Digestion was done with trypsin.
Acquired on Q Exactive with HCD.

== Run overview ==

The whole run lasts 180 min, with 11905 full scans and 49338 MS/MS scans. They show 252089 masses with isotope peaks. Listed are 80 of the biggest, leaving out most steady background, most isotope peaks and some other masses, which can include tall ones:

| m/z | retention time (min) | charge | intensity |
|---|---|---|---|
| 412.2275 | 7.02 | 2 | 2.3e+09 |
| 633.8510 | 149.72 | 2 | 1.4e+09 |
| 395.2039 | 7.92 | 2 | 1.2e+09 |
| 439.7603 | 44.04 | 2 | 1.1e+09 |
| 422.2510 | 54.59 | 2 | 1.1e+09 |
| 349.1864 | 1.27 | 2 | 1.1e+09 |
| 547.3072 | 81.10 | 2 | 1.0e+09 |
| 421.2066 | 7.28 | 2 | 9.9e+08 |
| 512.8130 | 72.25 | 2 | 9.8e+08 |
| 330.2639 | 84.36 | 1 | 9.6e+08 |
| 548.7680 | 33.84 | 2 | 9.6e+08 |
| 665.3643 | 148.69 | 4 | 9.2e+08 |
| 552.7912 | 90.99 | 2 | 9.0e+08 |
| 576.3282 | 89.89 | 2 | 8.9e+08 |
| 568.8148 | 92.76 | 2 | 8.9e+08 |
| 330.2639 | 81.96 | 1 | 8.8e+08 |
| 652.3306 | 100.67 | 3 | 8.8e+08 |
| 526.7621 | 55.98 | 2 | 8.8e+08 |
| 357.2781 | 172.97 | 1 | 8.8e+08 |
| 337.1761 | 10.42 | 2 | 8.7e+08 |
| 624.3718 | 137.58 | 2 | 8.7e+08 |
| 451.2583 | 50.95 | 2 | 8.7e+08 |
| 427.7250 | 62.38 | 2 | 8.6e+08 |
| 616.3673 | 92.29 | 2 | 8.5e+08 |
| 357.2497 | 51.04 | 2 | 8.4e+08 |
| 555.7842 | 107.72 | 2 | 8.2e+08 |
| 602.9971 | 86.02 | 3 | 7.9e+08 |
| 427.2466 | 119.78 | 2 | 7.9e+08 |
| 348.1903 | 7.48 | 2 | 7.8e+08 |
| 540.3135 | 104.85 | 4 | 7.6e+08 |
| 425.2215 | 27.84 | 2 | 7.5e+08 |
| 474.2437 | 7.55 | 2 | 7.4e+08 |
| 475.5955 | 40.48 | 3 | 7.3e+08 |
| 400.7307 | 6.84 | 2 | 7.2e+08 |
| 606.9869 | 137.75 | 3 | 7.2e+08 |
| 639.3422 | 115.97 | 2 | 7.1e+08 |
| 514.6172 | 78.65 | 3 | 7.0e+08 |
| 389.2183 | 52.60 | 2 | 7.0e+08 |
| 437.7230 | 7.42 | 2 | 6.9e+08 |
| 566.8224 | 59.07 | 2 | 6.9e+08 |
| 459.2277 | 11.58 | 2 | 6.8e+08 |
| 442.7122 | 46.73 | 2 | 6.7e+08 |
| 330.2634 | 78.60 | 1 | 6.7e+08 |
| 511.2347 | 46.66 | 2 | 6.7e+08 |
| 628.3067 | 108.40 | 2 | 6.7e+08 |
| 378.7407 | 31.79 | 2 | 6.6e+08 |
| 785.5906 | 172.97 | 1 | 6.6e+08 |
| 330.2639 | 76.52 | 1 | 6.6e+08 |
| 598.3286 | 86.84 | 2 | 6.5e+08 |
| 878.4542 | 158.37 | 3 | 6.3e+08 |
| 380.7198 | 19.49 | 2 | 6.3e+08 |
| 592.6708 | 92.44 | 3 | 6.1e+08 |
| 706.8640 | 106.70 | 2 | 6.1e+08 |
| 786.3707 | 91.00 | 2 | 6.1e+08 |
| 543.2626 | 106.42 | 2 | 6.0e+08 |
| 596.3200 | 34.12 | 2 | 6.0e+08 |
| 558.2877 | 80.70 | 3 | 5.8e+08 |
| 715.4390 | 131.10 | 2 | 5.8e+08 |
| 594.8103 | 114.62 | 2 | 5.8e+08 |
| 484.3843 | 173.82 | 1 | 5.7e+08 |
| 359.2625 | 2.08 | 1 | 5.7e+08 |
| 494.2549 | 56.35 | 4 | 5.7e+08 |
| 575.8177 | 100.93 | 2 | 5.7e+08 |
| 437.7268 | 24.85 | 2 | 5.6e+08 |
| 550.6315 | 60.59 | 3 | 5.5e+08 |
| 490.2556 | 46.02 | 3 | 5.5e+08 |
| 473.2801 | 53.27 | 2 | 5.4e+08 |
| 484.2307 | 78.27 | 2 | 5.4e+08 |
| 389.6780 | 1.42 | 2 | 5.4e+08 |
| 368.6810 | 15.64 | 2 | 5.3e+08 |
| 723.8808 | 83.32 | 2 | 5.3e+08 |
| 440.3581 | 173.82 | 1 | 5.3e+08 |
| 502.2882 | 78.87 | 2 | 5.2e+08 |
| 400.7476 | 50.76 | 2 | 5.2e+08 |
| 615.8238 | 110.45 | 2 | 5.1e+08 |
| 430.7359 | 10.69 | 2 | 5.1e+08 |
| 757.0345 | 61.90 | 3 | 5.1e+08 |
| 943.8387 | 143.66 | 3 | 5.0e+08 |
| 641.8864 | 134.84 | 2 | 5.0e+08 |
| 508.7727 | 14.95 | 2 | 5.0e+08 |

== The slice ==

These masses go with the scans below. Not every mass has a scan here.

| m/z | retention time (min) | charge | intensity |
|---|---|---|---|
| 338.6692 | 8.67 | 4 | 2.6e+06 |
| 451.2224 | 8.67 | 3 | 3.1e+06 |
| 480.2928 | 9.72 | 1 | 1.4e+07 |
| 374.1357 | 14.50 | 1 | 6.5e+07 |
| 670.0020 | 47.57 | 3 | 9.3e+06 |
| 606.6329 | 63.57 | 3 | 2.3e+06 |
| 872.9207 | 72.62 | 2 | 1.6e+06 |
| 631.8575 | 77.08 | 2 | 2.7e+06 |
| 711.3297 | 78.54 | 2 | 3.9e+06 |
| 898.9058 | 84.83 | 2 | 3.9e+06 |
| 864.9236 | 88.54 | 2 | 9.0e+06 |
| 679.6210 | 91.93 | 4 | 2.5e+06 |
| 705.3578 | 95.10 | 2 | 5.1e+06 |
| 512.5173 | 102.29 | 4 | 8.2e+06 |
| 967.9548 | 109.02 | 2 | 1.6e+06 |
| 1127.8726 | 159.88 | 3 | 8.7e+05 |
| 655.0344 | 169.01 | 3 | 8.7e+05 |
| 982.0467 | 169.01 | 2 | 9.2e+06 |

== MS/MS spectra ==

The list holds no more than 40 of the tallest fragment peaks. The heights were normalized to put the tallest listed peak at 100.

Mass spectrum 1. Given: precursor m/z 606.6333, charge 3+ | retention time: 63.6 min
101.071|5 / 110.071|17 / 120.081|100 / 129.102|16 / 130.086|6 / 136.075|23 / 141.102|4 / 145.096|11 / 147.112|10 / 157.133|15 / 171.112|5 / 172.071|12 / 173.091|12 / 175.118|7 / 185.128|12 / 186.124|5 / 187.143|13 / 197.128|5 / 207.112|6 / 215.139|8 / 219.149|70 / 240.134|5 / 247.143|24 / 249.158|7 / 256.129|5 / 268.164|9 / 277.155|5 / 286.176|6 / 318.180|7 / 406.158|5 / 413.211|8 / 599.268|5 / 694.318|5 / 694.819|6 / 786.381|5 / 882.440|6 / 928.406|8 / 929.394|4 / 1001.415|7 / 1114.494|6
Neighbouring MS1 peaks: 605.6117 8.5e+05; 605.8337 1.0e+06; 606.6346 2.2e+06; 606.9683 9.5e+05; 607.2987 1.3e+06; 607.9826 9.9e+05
Proposed peptide: FVALTATLDDDKDHEK
Estimated probability: 90%
Identified fragments: H immonium = 110.071, F immonium = 120.081, y1-H2O = 129.102, y1-NH3 = 130.086, int TA-CO = 145.096, y1 = 147.112, int AL-CO = 157.133, int VA = 171.112, int TA = 173.091, int AL = 185.128, int LT-CO = 187.143, int LT-H2O = 197.128, y3++ = 207.112, int LT = 215.139, a2 = 219.149, b2 = 247.143, int ALT-H2O = 268.164, int ALT = 286.176, b3 = 318.180, y3 = 413.211, y10-H2O++ = 599.268, y12++ = 694.318, y12++ 13C = 694.819, y14++ = 786.381, y8 = 1001.415, y9 = 1114.494

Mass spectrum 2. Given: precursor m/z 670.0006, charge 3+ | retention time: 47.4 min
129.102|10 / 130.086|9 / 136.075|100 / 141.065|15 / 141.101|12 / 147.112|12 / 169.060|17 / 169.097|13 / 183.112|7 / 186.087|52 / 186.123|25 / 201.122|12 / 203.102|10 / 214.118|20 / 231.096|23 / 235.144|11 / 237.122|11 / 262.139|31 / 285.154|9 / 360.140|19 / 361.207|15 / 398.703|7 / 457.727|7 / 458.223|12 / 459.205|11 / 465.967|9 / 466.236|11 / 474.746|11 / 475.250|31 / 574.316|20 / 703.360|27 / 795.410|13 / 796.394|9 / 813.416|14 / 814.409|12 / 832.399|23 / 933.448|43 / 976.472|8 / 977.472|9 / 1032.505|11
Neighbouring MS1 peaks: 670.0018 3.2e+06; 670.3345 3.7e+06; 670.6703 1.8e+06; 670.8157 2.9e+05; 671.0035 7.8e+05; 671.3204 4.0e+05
Proposed peptide: ANVNK(+57.02)QTYVTEEVNVDK
Estimated probability: 70%
Identified fragments: y1-H2O = 129.102, y1-NH3 = 130.086, Y immonium = 136.075, y1 = 147.112, b2-NH3 = 169.060, int VT-H2O = 183.112, b2 = 186.087, int NV-CO = 186.123, int VT = 201.122, int TE-CO = 203.102, int NV = 214.118, int TE = 231.096, y2 = 262.139, b3 = 285.154, int TEE = 360.140, y3 = 361.207, b7-NH3++ = 398.703, y4-NH3 = 458.223, int VTEE = 459.205, y4 = 475.250, y5 = 574.316, y6 = 703.360, b7-H2O = 795.410, b7-NH3 = 796.394, b7 = 813.416, y7 = 832.399, y8 = 933.448, b8 = 976.472, b8 13C = 977.472

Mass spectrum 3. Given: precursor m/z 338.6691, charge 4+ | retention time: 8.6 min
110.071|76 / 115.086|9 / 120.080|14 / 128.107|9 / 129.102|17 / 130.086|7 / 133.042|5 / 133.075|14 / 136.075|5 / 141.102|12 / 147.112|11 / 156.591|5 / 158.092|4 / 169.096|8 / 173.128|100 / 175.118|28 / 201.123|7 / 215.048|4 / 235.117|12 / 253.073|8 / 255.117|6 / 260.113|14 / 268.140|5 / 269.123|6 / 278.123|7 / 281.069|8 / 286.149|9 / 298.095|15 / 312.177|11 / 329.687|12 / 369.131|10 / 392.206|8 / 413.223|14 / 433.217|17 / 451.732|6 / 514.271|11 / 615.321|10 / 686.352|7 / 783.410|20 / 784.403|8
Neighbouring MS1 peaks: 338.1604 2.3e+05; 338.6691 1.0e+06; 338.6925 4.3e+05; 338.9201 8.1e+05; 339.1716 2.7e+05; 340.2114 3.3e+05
Proposed peptide: SLAC(+57.02)HPATTTHR
Estimated probability: 99%
Identified fragments: H immonium = 110.071, C(cam) immonium = 133.042, int PA-CO = 141.102, y2++ = 156.591, y1-NH3 = 158.092, int PA = 169.096, a2 = 173.128, y1 = 175.118, b2 = 201.123, int HP = 235.117, int C(+57.02)H = 298.095, y2 = 312.177, int AC(+57.02)H = 369.131, y7++ = 392.206, y3 = 413.223, y8-H2O++ = 451.732, y4 = 514.271, y5 = 615.321, y6 = 686.352, y7 = 783.410

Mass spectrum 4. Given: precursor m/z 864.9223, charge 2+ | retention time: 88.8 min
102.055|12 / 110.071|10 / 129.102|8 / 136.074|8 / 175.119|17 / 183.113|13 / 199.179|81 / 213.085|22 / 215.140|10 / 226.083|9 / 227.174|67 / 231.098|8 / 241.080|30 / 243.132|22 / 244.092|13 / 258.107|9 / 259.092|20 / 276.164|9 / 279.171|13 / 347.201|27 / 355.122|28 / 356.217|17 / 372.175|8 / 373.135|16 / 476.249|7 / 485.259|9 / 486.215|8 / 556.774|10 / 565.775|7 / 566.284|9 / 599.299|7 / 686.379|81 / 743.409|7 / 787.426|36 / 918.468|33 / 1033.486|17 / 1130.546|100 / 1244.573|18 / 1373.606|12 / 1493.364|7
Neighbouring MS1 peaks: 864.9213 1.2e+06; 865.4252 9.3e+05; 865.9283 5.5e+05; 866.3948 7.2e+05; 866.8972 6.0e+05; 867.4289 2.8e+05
Proposed peptide: LLEENPDMTPLEATR
Estimated probability: 99%
Identified fragments: E immonium = 102.055, y1 = 175.119, a2 = 199.179, int PD = 213.085, int LE-CO = 215.140, int EN-H2O = 226.083, b2 = 227.174, int EE-CO = 231.098, int EE-H2O = 241.080, int LE = 243.132, int EN = 244.092, int EE = 259.092, y2 = 276.164, y3 = 347.201, int EEN-H2O = 355.122, b3 = 356.217, int LEE = 372.175, int EEN = 373.135, y4 = 476.249, b4 = 485.259, int LEEN = 486.215, y10-H2O++ = 556.774, y10++ = 565.775, b5 = 599.299, y6 = 686.379, y7 = 787.426, y8 = 918.468, y9 = 1033.486, y10 = 1130.546, y11 = 1244.573

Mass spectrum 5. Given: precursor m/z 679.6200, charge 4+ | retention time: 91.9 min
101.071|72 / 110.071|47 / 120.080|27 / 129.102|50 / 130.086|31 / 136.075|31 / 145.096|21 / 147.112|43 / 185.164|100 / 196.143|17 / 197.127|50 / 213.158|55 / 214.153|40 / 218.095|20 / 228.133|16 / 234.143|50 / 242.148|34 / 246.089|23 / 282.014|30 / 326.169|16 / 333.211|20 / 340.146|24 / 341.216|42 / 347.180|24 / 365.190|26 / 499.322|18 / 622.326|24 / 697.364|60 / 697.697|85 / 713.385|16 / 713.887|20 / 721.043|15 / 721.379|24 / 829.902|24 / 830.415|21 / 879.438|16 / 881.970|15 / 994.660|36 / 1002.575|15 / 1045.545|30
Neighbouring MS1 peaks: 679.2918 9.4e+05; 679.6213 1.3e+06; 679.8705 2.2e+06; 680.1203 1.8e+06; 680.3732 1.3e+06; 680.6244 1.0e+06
Proposed peptide: unassigned

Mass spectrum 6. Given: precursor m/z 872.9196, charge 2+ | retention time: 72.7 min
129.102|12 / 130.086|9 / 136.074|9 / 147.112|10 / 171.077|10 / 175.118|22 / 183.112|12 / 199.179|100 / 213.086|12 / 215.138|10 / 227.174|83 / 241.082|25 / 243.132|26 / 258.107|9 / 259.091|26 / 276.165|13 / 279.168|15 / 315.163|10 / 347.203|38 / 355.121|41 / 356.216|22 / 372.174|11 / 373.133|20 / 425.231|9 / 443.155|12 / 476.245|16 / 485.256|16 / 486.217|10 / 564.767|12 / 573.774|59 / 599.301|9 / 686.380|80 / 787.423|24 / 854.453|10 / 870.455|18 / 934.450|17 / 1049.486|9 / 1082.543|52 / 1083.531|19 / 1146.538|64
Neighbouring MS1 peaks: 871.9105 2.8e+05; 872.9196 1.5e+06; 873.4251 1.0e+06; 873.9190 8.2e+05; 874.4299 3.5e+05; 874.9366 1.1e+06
Compared with scan 4, this peptide measures about 15.99 Da heavier. Recurring here: scan 4's b4, b5, y1, y2, y3, y4, y6 and y7. Shifted by that mass, divided by the ion's charge: that scan's y9 to 1049.486, y10 to 1146.538, y10++ to 573.774.
Proposed peptide: LLEENPDM(+15.99)TPLEATR
Estimated probability: 99%
Identified fragments: y1 = 175.118, a2 = 199.179, int PD = 213.086, int LE-CO = 215.138, b2 = 227.174, int EE-H2O = 241.082, int LE = 243.132, int EE = 259.091, y2 = 276.165, y3 = 347.203, int EEN-H2O = 355.121, b3 = 356.216, int LEE = 372.174, int EEN = 373.133, y4 = 476.245, b4 = 485.256, int LEEN = 486.217, y10-H2O++ = 564.767, y10++ = 573.774, b5 = 599.301, y6 = 686.380, y7 = 787.423, y9 = 1049.486, y10-CH4SO = 1082.543, y10 = 1146.538

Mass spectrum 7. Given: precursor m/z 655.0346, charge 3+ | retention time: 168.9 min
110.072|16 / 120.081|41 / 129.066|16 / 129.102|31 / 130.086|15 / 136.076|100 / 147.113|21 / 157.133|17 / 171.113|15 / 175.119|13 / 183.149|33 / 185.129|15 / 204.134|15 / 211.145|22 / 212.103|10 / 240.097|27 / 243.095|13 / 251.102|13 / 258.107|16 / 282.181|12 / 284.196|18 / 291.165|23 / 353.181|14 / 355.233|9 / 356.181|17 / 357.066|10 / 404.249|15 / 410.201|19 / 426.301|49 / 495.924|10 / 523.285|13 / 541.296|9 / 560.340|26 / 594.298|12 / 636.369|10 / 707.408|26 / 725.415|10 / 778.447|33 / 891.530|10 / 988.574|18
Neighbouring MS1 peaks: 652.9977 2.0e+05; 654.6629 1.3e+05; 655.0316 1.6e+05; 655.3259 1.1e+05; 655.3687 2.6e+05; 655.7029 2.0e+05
Proposed peptide: EQIGLLAYSPLAFGVLSGK
Estimated probability: 99%
Identified fragments: F immonium = 120.081, y1-H2O = 129.102, y1-NH3 = 130.086, Y immonium = 136.076, y1 = 147.113, int LA-CO = 157.133, int IG = 171.113, int PL-CO = 183.149, int LA = 185.129, y2 = 204.134, int PL = 211.145, b2-H2O = 240.097, int YS = 251.102, b2 = 258.107, int PLA = 282.181, int IGL = 284.196, y3 = 291.165, b3-H2O = 353.181, int GLLA = 355.233, y4 = 404.249, b4-H2O = 410.201, b5-H2O = 523.285, b5 = 541.296, y6 = 560.340, b6-H2O = 636.369, y7 = 707.408, b7 = 725.415, y8 = 778.447, y9 = 891.530, y10 = 988.574

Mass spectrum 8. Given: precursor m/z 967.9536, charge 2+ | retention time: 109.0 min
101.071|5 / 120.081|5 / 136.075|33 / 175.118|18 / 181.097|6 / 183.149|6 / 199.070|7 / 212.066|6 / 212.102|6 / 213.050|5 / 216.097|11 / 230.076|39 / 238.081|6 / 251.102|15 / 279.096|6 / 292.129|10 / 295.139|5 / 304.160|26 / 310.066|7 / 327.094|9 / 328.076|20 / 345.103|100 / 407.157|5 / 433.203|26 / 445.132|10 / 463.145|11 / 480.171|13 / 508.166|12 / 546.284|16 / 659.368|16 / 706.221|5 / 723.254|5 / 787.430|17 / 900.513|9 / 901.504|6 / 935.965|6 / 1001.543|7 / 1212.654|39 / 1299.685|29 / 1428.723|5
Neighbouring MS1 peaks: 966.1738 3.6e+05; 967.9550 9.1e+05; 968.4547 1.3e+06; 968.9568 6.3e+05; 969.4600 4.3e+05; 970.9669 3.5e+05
Proposed peptide: DNDYQSPNTLQLLEER
Estimated probability: 99%
Identified fragments: Q immonium = 101.071, Y immonium = 136.075, y1 = 175.118, b2-H2O = 212.066, int PN = 212.102, b2-NH3 = 213.050, int QS = 216.097, b2 = 230.076, int DY-CO = 251.102, int DY = 279.096, int YQ = 292.129, y2 = 304.160, b3-H2O = 327.094, b3-NH3 = 328.076, b3 = 345.103, int DYQ = 407.157, y3 = 433.203, a4 = 480.171, b4 = 508.166, y4 = 546.284, y5 = 659.368, b6 = 723.254, y6 = 787.430, y7 = 900.513, y10 = 1212.654, y11 = 1299.685

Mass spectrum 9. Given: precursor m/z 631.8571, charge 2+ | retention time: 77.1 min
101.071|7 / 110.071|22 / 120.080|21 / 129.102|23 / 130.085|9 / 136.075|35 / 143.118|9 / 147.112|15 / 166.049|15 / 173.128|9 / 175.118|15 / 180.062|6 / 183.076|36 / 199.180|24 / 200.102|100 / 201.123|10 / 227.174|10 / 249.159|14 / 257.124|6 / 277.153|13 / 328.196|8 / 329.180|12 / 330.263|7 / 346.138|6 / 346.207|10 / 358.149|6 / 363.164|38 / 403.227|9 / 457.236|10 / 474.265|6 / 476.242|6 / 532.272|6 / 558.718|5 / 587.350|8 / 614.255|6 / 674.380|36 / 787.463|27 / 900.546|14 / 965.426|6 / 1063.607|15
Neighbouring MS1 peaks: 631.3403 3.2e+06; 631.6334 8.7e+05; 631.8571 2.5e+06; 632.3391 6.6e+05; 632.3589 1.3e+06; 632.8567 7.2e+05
Proposed peptide: AQYLISLQQAK
Estimated probability: 99%
Identified fragments: Q immonium = 101.071, y1-H2O = 129.102, y1-NH3 = 130.085, Y immonium = 136.075, y1 = 147.112, b2-NH3 = 183.076, int LI-CO = 199.180, b2 = 200.102, y2-NH3 = 201.123, int LI = 227.174, int YL-CO = 249.159, int QQ = 257.124, int YL = 277.153, y3-H2O = 328.196, y3-NH3 = 329.180, b3-NH3 = 346.138, y3 = 346.207, b3 = 363.164, y4-NH3 = 457.236, y4 = 474.265, y5 = 587.350, y6 = 674.380, y7 = 787.463, y8 = 900.546, y9 = 1063.607

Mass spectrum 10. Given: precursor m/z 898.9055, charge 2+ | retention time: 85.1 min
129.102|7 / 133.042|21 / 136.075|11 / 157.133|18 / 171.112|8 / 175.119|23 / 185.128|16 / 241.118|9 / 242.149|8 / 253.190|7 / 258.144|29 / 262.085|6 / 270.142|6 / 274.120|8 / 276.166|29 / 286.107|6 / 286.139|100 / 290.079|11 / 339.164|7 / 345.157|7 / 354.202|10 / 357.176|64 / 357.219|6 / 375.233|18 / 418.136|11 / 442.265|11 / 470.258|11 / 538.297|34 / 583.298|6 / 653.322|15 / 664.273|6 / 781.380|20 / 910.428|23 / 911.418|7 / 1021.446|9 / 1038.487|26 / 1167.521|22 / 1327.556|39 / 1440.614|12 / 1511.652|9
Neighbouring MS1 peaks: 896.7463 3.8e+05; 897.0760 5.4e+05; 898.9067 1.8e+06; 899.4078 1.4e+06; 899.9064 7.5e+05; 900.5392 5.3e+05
Proposed peptide: DGIALC(+57.02)EQEQDYVTR
Estimated probability: 99%
Identified fragments: C(cam) immonium = 133.042, Y immonium = 136.075, int IA-CO = 157.133, int GI = 171.112, y1 = 175.119, int IA = 185.128, int GIA = 242.149, a3 = 258.144, int C(+57.02)E-CO = 262.085, int LC(+57.02) = 274.120, y2 = 276.166, b3 = 286.139, int C(+57.02)E = 290.079, b4-H2O = 339.164, int ALC(+57.02) = 345.157, b4 = 357.176, y3-H2O = 357.219, y3 = 375.233, int C(+57.02)EQ = 418.136, a5 = 442.265, b5 = 470.258, y4 = 538.297, y5 = 653.322, y10++ = 664.273, y6 = 781.380, y7 = 910.428, y8-NH3 = 1021.446, y8 = 1038.487, y9 = 1167.521, y10 = 1327.556

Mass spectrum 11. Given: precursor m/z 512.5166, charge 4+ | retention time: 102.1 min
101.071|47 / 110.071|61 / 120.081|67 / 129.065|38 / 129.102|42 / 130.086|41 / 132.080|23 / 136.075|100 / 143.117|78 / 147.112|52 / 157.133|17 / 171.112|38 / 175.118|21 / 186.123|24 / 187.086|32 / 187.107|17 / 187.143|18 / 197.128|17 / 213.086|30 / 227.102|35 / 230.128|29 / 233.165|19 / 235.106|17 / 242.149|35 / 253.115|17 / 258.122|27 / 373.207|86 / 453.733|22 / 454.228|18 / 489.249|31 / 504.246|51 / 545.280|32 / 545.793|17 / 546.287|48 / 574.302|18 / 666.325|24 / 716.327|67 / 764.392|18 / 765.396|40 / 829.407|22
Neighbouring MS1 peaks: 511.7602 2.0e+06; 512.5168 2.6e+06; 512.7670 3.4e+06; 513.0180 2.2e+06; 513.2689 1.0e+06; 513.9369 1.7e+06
Proposed peptide: AGLAGFHVSHLQLPDMPEK
Estimated probability: 99%
Identified fragments: a2 = 101.071, H immonium = 110.071, F immonium = 120.081, b2 = 129.065, y1-H2O = 129.102, y1-NH3 = 130.086, int GL-CO = 143.117, y1 = 147.112, int GL = 171.112, y3++ = 187.107, int PD = 213.086, int PE = 227.102, b3 = 242.149, y3 = 373.207, int QLPD = 454.228, b10++ = 489.249, y4 = 504.246, b11++ = 545.793, y6 = 716.327, y7 = 829.407

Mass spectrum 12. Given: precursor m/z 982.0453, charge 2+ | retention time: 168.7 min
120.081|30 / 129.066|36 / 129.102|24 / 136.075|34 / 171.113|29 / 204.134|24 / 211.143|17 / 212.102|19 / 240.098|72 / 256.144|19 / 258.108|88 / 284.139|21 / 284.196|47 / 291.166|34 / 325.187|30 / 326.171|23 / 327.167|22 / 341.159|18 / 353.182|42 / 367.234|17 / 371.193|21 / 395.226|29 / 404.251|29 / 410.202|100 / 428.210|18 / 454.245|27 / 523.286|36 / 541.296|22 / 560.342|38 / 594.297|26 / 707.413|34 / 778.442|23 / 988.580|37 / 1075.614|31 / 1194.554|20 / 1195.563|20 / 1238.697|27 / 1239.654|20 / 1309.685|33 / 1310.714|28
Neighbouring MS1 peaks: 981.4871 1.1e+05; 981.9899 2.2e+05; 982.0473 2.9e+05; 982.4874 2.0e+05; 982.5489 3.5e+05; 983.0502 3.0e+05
Same neutral mass as scan 7, in a different charge state and at about the same time. The peaks in common include that scan's b5, y2, y3, y4, y6, y7, y8 and y10.
Proposed peptide: EQIGLLAYSPLAFGVLSGK
Estimated probability: 99%
Identified fragments: F immonium = 120.081, y1-H2O = 129.102, Y immonium = 136.075, int IG = 171.113, y2 = 204.134, int PL = 211.143, b2-H2O = 240.098, b2 = 258.108, int IGL = 284.196, y3 = 291.166, b3-H2O = 353.182, b3 = 371.193, y4 = 404.251, b4-H2O = 410.202, b4 = 428.210, b5-H2O = 523.286, b5 = 541.296, y6 = 560.342, y7 = 707.413, y8 = 778.442, y10 = 988.580, y11 = 1075.614, y12 = 1238.697, b12-NH3 = 1239.654

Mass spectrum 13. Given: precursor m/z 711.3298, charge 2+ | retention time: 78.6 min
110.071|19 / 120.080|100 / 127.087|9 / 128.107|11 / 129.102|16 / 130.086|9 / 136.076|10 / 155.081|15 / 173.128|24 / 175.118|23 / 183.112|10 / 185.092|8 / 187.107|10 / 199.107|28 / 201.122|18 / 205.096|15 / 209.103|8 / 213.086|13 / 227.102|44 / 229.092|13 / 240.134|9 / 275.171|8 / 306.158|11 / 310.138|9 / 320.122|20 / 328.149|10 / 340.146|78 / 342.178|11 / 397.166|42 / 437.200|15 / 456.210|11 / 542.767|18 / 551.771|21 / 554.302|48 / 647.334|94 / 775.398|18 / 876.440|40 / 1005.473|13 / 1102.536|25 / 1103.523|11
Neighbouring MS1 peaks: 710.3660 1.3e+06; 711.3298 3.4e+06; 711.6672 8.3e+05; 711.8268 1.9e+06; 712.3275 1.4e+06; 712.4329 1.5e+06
Proposed peptide: FGDPETQPIMMR
Estimated probability: 99%
Identified fragments: F immonium = 120.080, y1 = 175.118, int DP-CO = 185.092, int PE-CO = 199.107, b2 = 205.096, int DP = 213.086, int PE = 227.102, y2 = 306.158, int PET-H2O = 310.138, b3 = 320.122, int PET = 328.149, y3 = 437.200, int PETQ = 456.210, y9-H2O++ = 542.767, y9++ = 551.771, y5 = 647.334, y6 = 775.398, y7 = 876.440, y8 = 1005.473, y9 = 1102.536

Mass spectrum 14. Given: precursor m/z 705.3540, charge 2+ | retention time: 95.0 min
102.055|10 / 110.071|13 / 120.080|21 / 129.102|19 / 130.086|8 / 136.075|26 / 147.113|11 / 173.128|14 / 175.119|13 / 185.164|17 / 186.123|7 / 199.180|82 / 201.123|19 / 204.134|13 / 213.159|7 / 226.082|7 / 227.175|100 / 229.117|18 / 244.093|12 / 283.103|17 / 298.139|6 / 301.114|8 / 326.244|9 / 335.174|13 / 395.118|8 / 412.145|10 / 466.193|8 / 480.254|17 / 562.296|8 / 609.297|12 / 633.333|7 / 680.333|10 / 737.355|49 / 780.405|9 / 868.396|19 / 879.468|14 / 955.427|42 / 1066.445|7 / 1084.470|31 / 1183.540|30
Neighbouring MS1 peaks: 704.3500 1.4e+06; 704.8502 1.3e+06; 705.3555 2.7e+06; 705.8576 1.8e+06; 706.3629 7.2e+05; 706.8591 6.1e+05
Proposed peptide: ILVESMGAEAFSR
Estimated probability: 99%
Identified fragments: E immonium = 102.055, F immonium = 120.080, y1 = 175.119, int LV-CO = 185.164, a2 = 199.180, int VE-CO = 201.123, int LV = 213.159, b2 = 227.175, int VE = 229.117, b3 = 326.244, y4 = 480.254, y5 = 609.297, y6 = 680.333, y7 = 737.355, y8 = 868.396, y9 = 955.427, y10 = 1084.470, y11 = 1183.540

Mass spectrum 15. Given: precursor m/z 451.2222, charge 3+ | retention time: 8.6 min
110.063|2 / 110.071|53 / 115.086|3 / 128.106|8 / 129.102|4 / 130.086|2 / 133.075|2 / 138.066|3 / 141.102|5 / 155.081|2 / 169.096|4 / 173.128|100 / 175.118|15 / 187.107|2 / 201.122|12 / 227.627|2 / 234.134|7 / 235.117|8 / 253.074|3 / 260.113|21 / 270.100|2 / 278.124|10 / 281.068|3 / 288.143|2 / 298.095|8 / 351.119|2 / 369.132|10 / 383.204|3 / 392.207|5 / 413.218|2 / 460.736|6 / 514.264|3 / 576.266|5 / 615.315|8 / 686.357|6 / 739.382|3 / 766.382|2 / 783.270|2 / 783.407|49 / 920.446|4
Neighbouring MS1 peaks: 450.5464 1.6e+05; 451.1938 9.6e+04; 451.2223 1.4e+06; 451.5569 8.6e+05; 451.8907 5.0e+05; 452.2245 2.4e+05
The same neutral mass as scan 3, at another charge and at about the same time. Recurring here: scan 3's b2, y1, y3, y4, y5, y6, y7 and y7++.
Proposed peptide: SLAC(+57.02)HPATTTHR
Estimated probability: 99%
Identified fragments: H immonium = 110.071, int PA-CO = 141.102, int PA = 169.096, a2 = 173.128, y1 = 175.118, b2 = 201.122, int HP = 235.117, int C(+57.02)H-CO = 270.100, int C(+57.02)H = 298.095, int AC(+57.02)H = 369.132, y7-H2O++ = 383.204, y7++ = 392.207, y3 = 413.218, y8++ = 460.736, y4 = 514.264, y10++ = 576.266, y5 = 615.315, y6 = 686.357, y7-NH3 = 766.382, y7 = 783.407

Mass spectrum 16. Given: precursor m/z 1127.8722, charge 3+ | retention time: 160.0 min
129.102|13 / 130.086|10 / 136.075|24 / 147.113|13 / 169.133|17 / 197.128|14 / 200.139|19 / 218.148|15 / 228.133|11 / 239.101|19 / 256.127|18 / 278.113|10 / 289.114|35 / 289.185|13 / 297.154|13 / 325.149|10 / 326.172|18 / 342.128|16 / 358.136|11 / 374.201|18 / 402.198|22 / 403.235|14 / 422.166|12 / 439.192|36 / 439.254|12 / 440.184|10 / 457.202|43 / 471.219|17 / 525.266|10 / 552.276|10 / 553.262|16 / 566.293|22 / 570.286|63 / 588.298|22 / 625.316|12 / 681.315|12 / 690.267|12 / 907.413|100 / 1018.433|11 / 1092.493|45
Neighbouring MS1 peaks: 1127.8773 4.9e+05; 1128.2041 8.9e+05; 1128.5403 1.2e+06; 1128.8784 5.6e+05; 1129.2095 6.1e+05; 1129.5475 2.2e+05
Proposed peptide: SSNISVPVELADNQTYVLDMLGQPEDYNAAK
Estimated probability: 90%
Identified fragments: y1-H2O = 129.102, y1-NH3 = 130.086, Y immonium = 136.075, y1 = 147.113, int VP-CO = 169.133, int VP = 197.128, y2-H2O = 200.139, y2 = 218.148, int NI = 228.133, int YN = 278.113, b3 = 289.114, y3 = 289.185, int PVE = 326.172, int PED = 342.128, int DNQ = 358.136, a4 = 374.201, b4 = 402.198, int PVEL = 439.254, b5-H2O = 471.219, y5 = 566.293, b6-H2O = 570.286, b6 = 588.298, int PVELAD = 625.316, y6 = 681.315, int PEDYNA = 690.267, y8 = 907.413, y10 = 1092.493

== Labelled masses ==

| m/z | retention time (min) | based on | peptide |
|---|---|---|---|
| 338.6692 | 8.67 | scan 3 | SLAC(+57.02)HPATTTHR |
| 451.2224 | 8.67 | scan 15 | SLAC(+57.02)HPATTTHR |
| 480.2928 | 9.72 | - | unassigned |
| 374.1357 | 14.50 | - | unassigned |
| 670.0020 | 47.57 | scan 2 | ANVNK(+57.02)QTYVTEEVNVDK (uncertain) |
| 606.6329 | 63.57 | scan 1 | FVALTATLDDDKDHEK |
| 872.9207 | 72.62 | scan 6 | LLEENPDM(+15.99)TPLEATR |
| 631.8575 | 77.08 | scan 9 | AQYLISLQQAK |
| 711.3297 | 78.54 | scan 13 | FGDPETQPIMMR |
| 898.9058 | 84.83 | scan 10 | DGIALC(+57.02)EQEQDYVTR |
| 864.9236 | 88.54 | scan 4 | LLEENPDMTPLEATR |
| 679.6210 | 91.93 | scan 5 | unassigned |
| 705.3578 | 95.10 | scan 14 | ILVESMGAEAFSR |
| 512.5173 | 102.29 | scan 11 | AGLAGFHVSHLQLPDMPEK |
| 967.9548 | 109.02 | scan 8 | DNDYQSPNTLQLLEER |
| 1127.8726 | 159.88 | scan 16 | SSNISVPVELADNQTYVLDMLGQPEDYNAAK |
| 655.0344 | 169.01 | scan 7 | EQIGLLAYSPLAFGVLSGK |
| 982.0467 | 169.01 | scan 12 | EQIGLLAYSPLAFGVLSGK |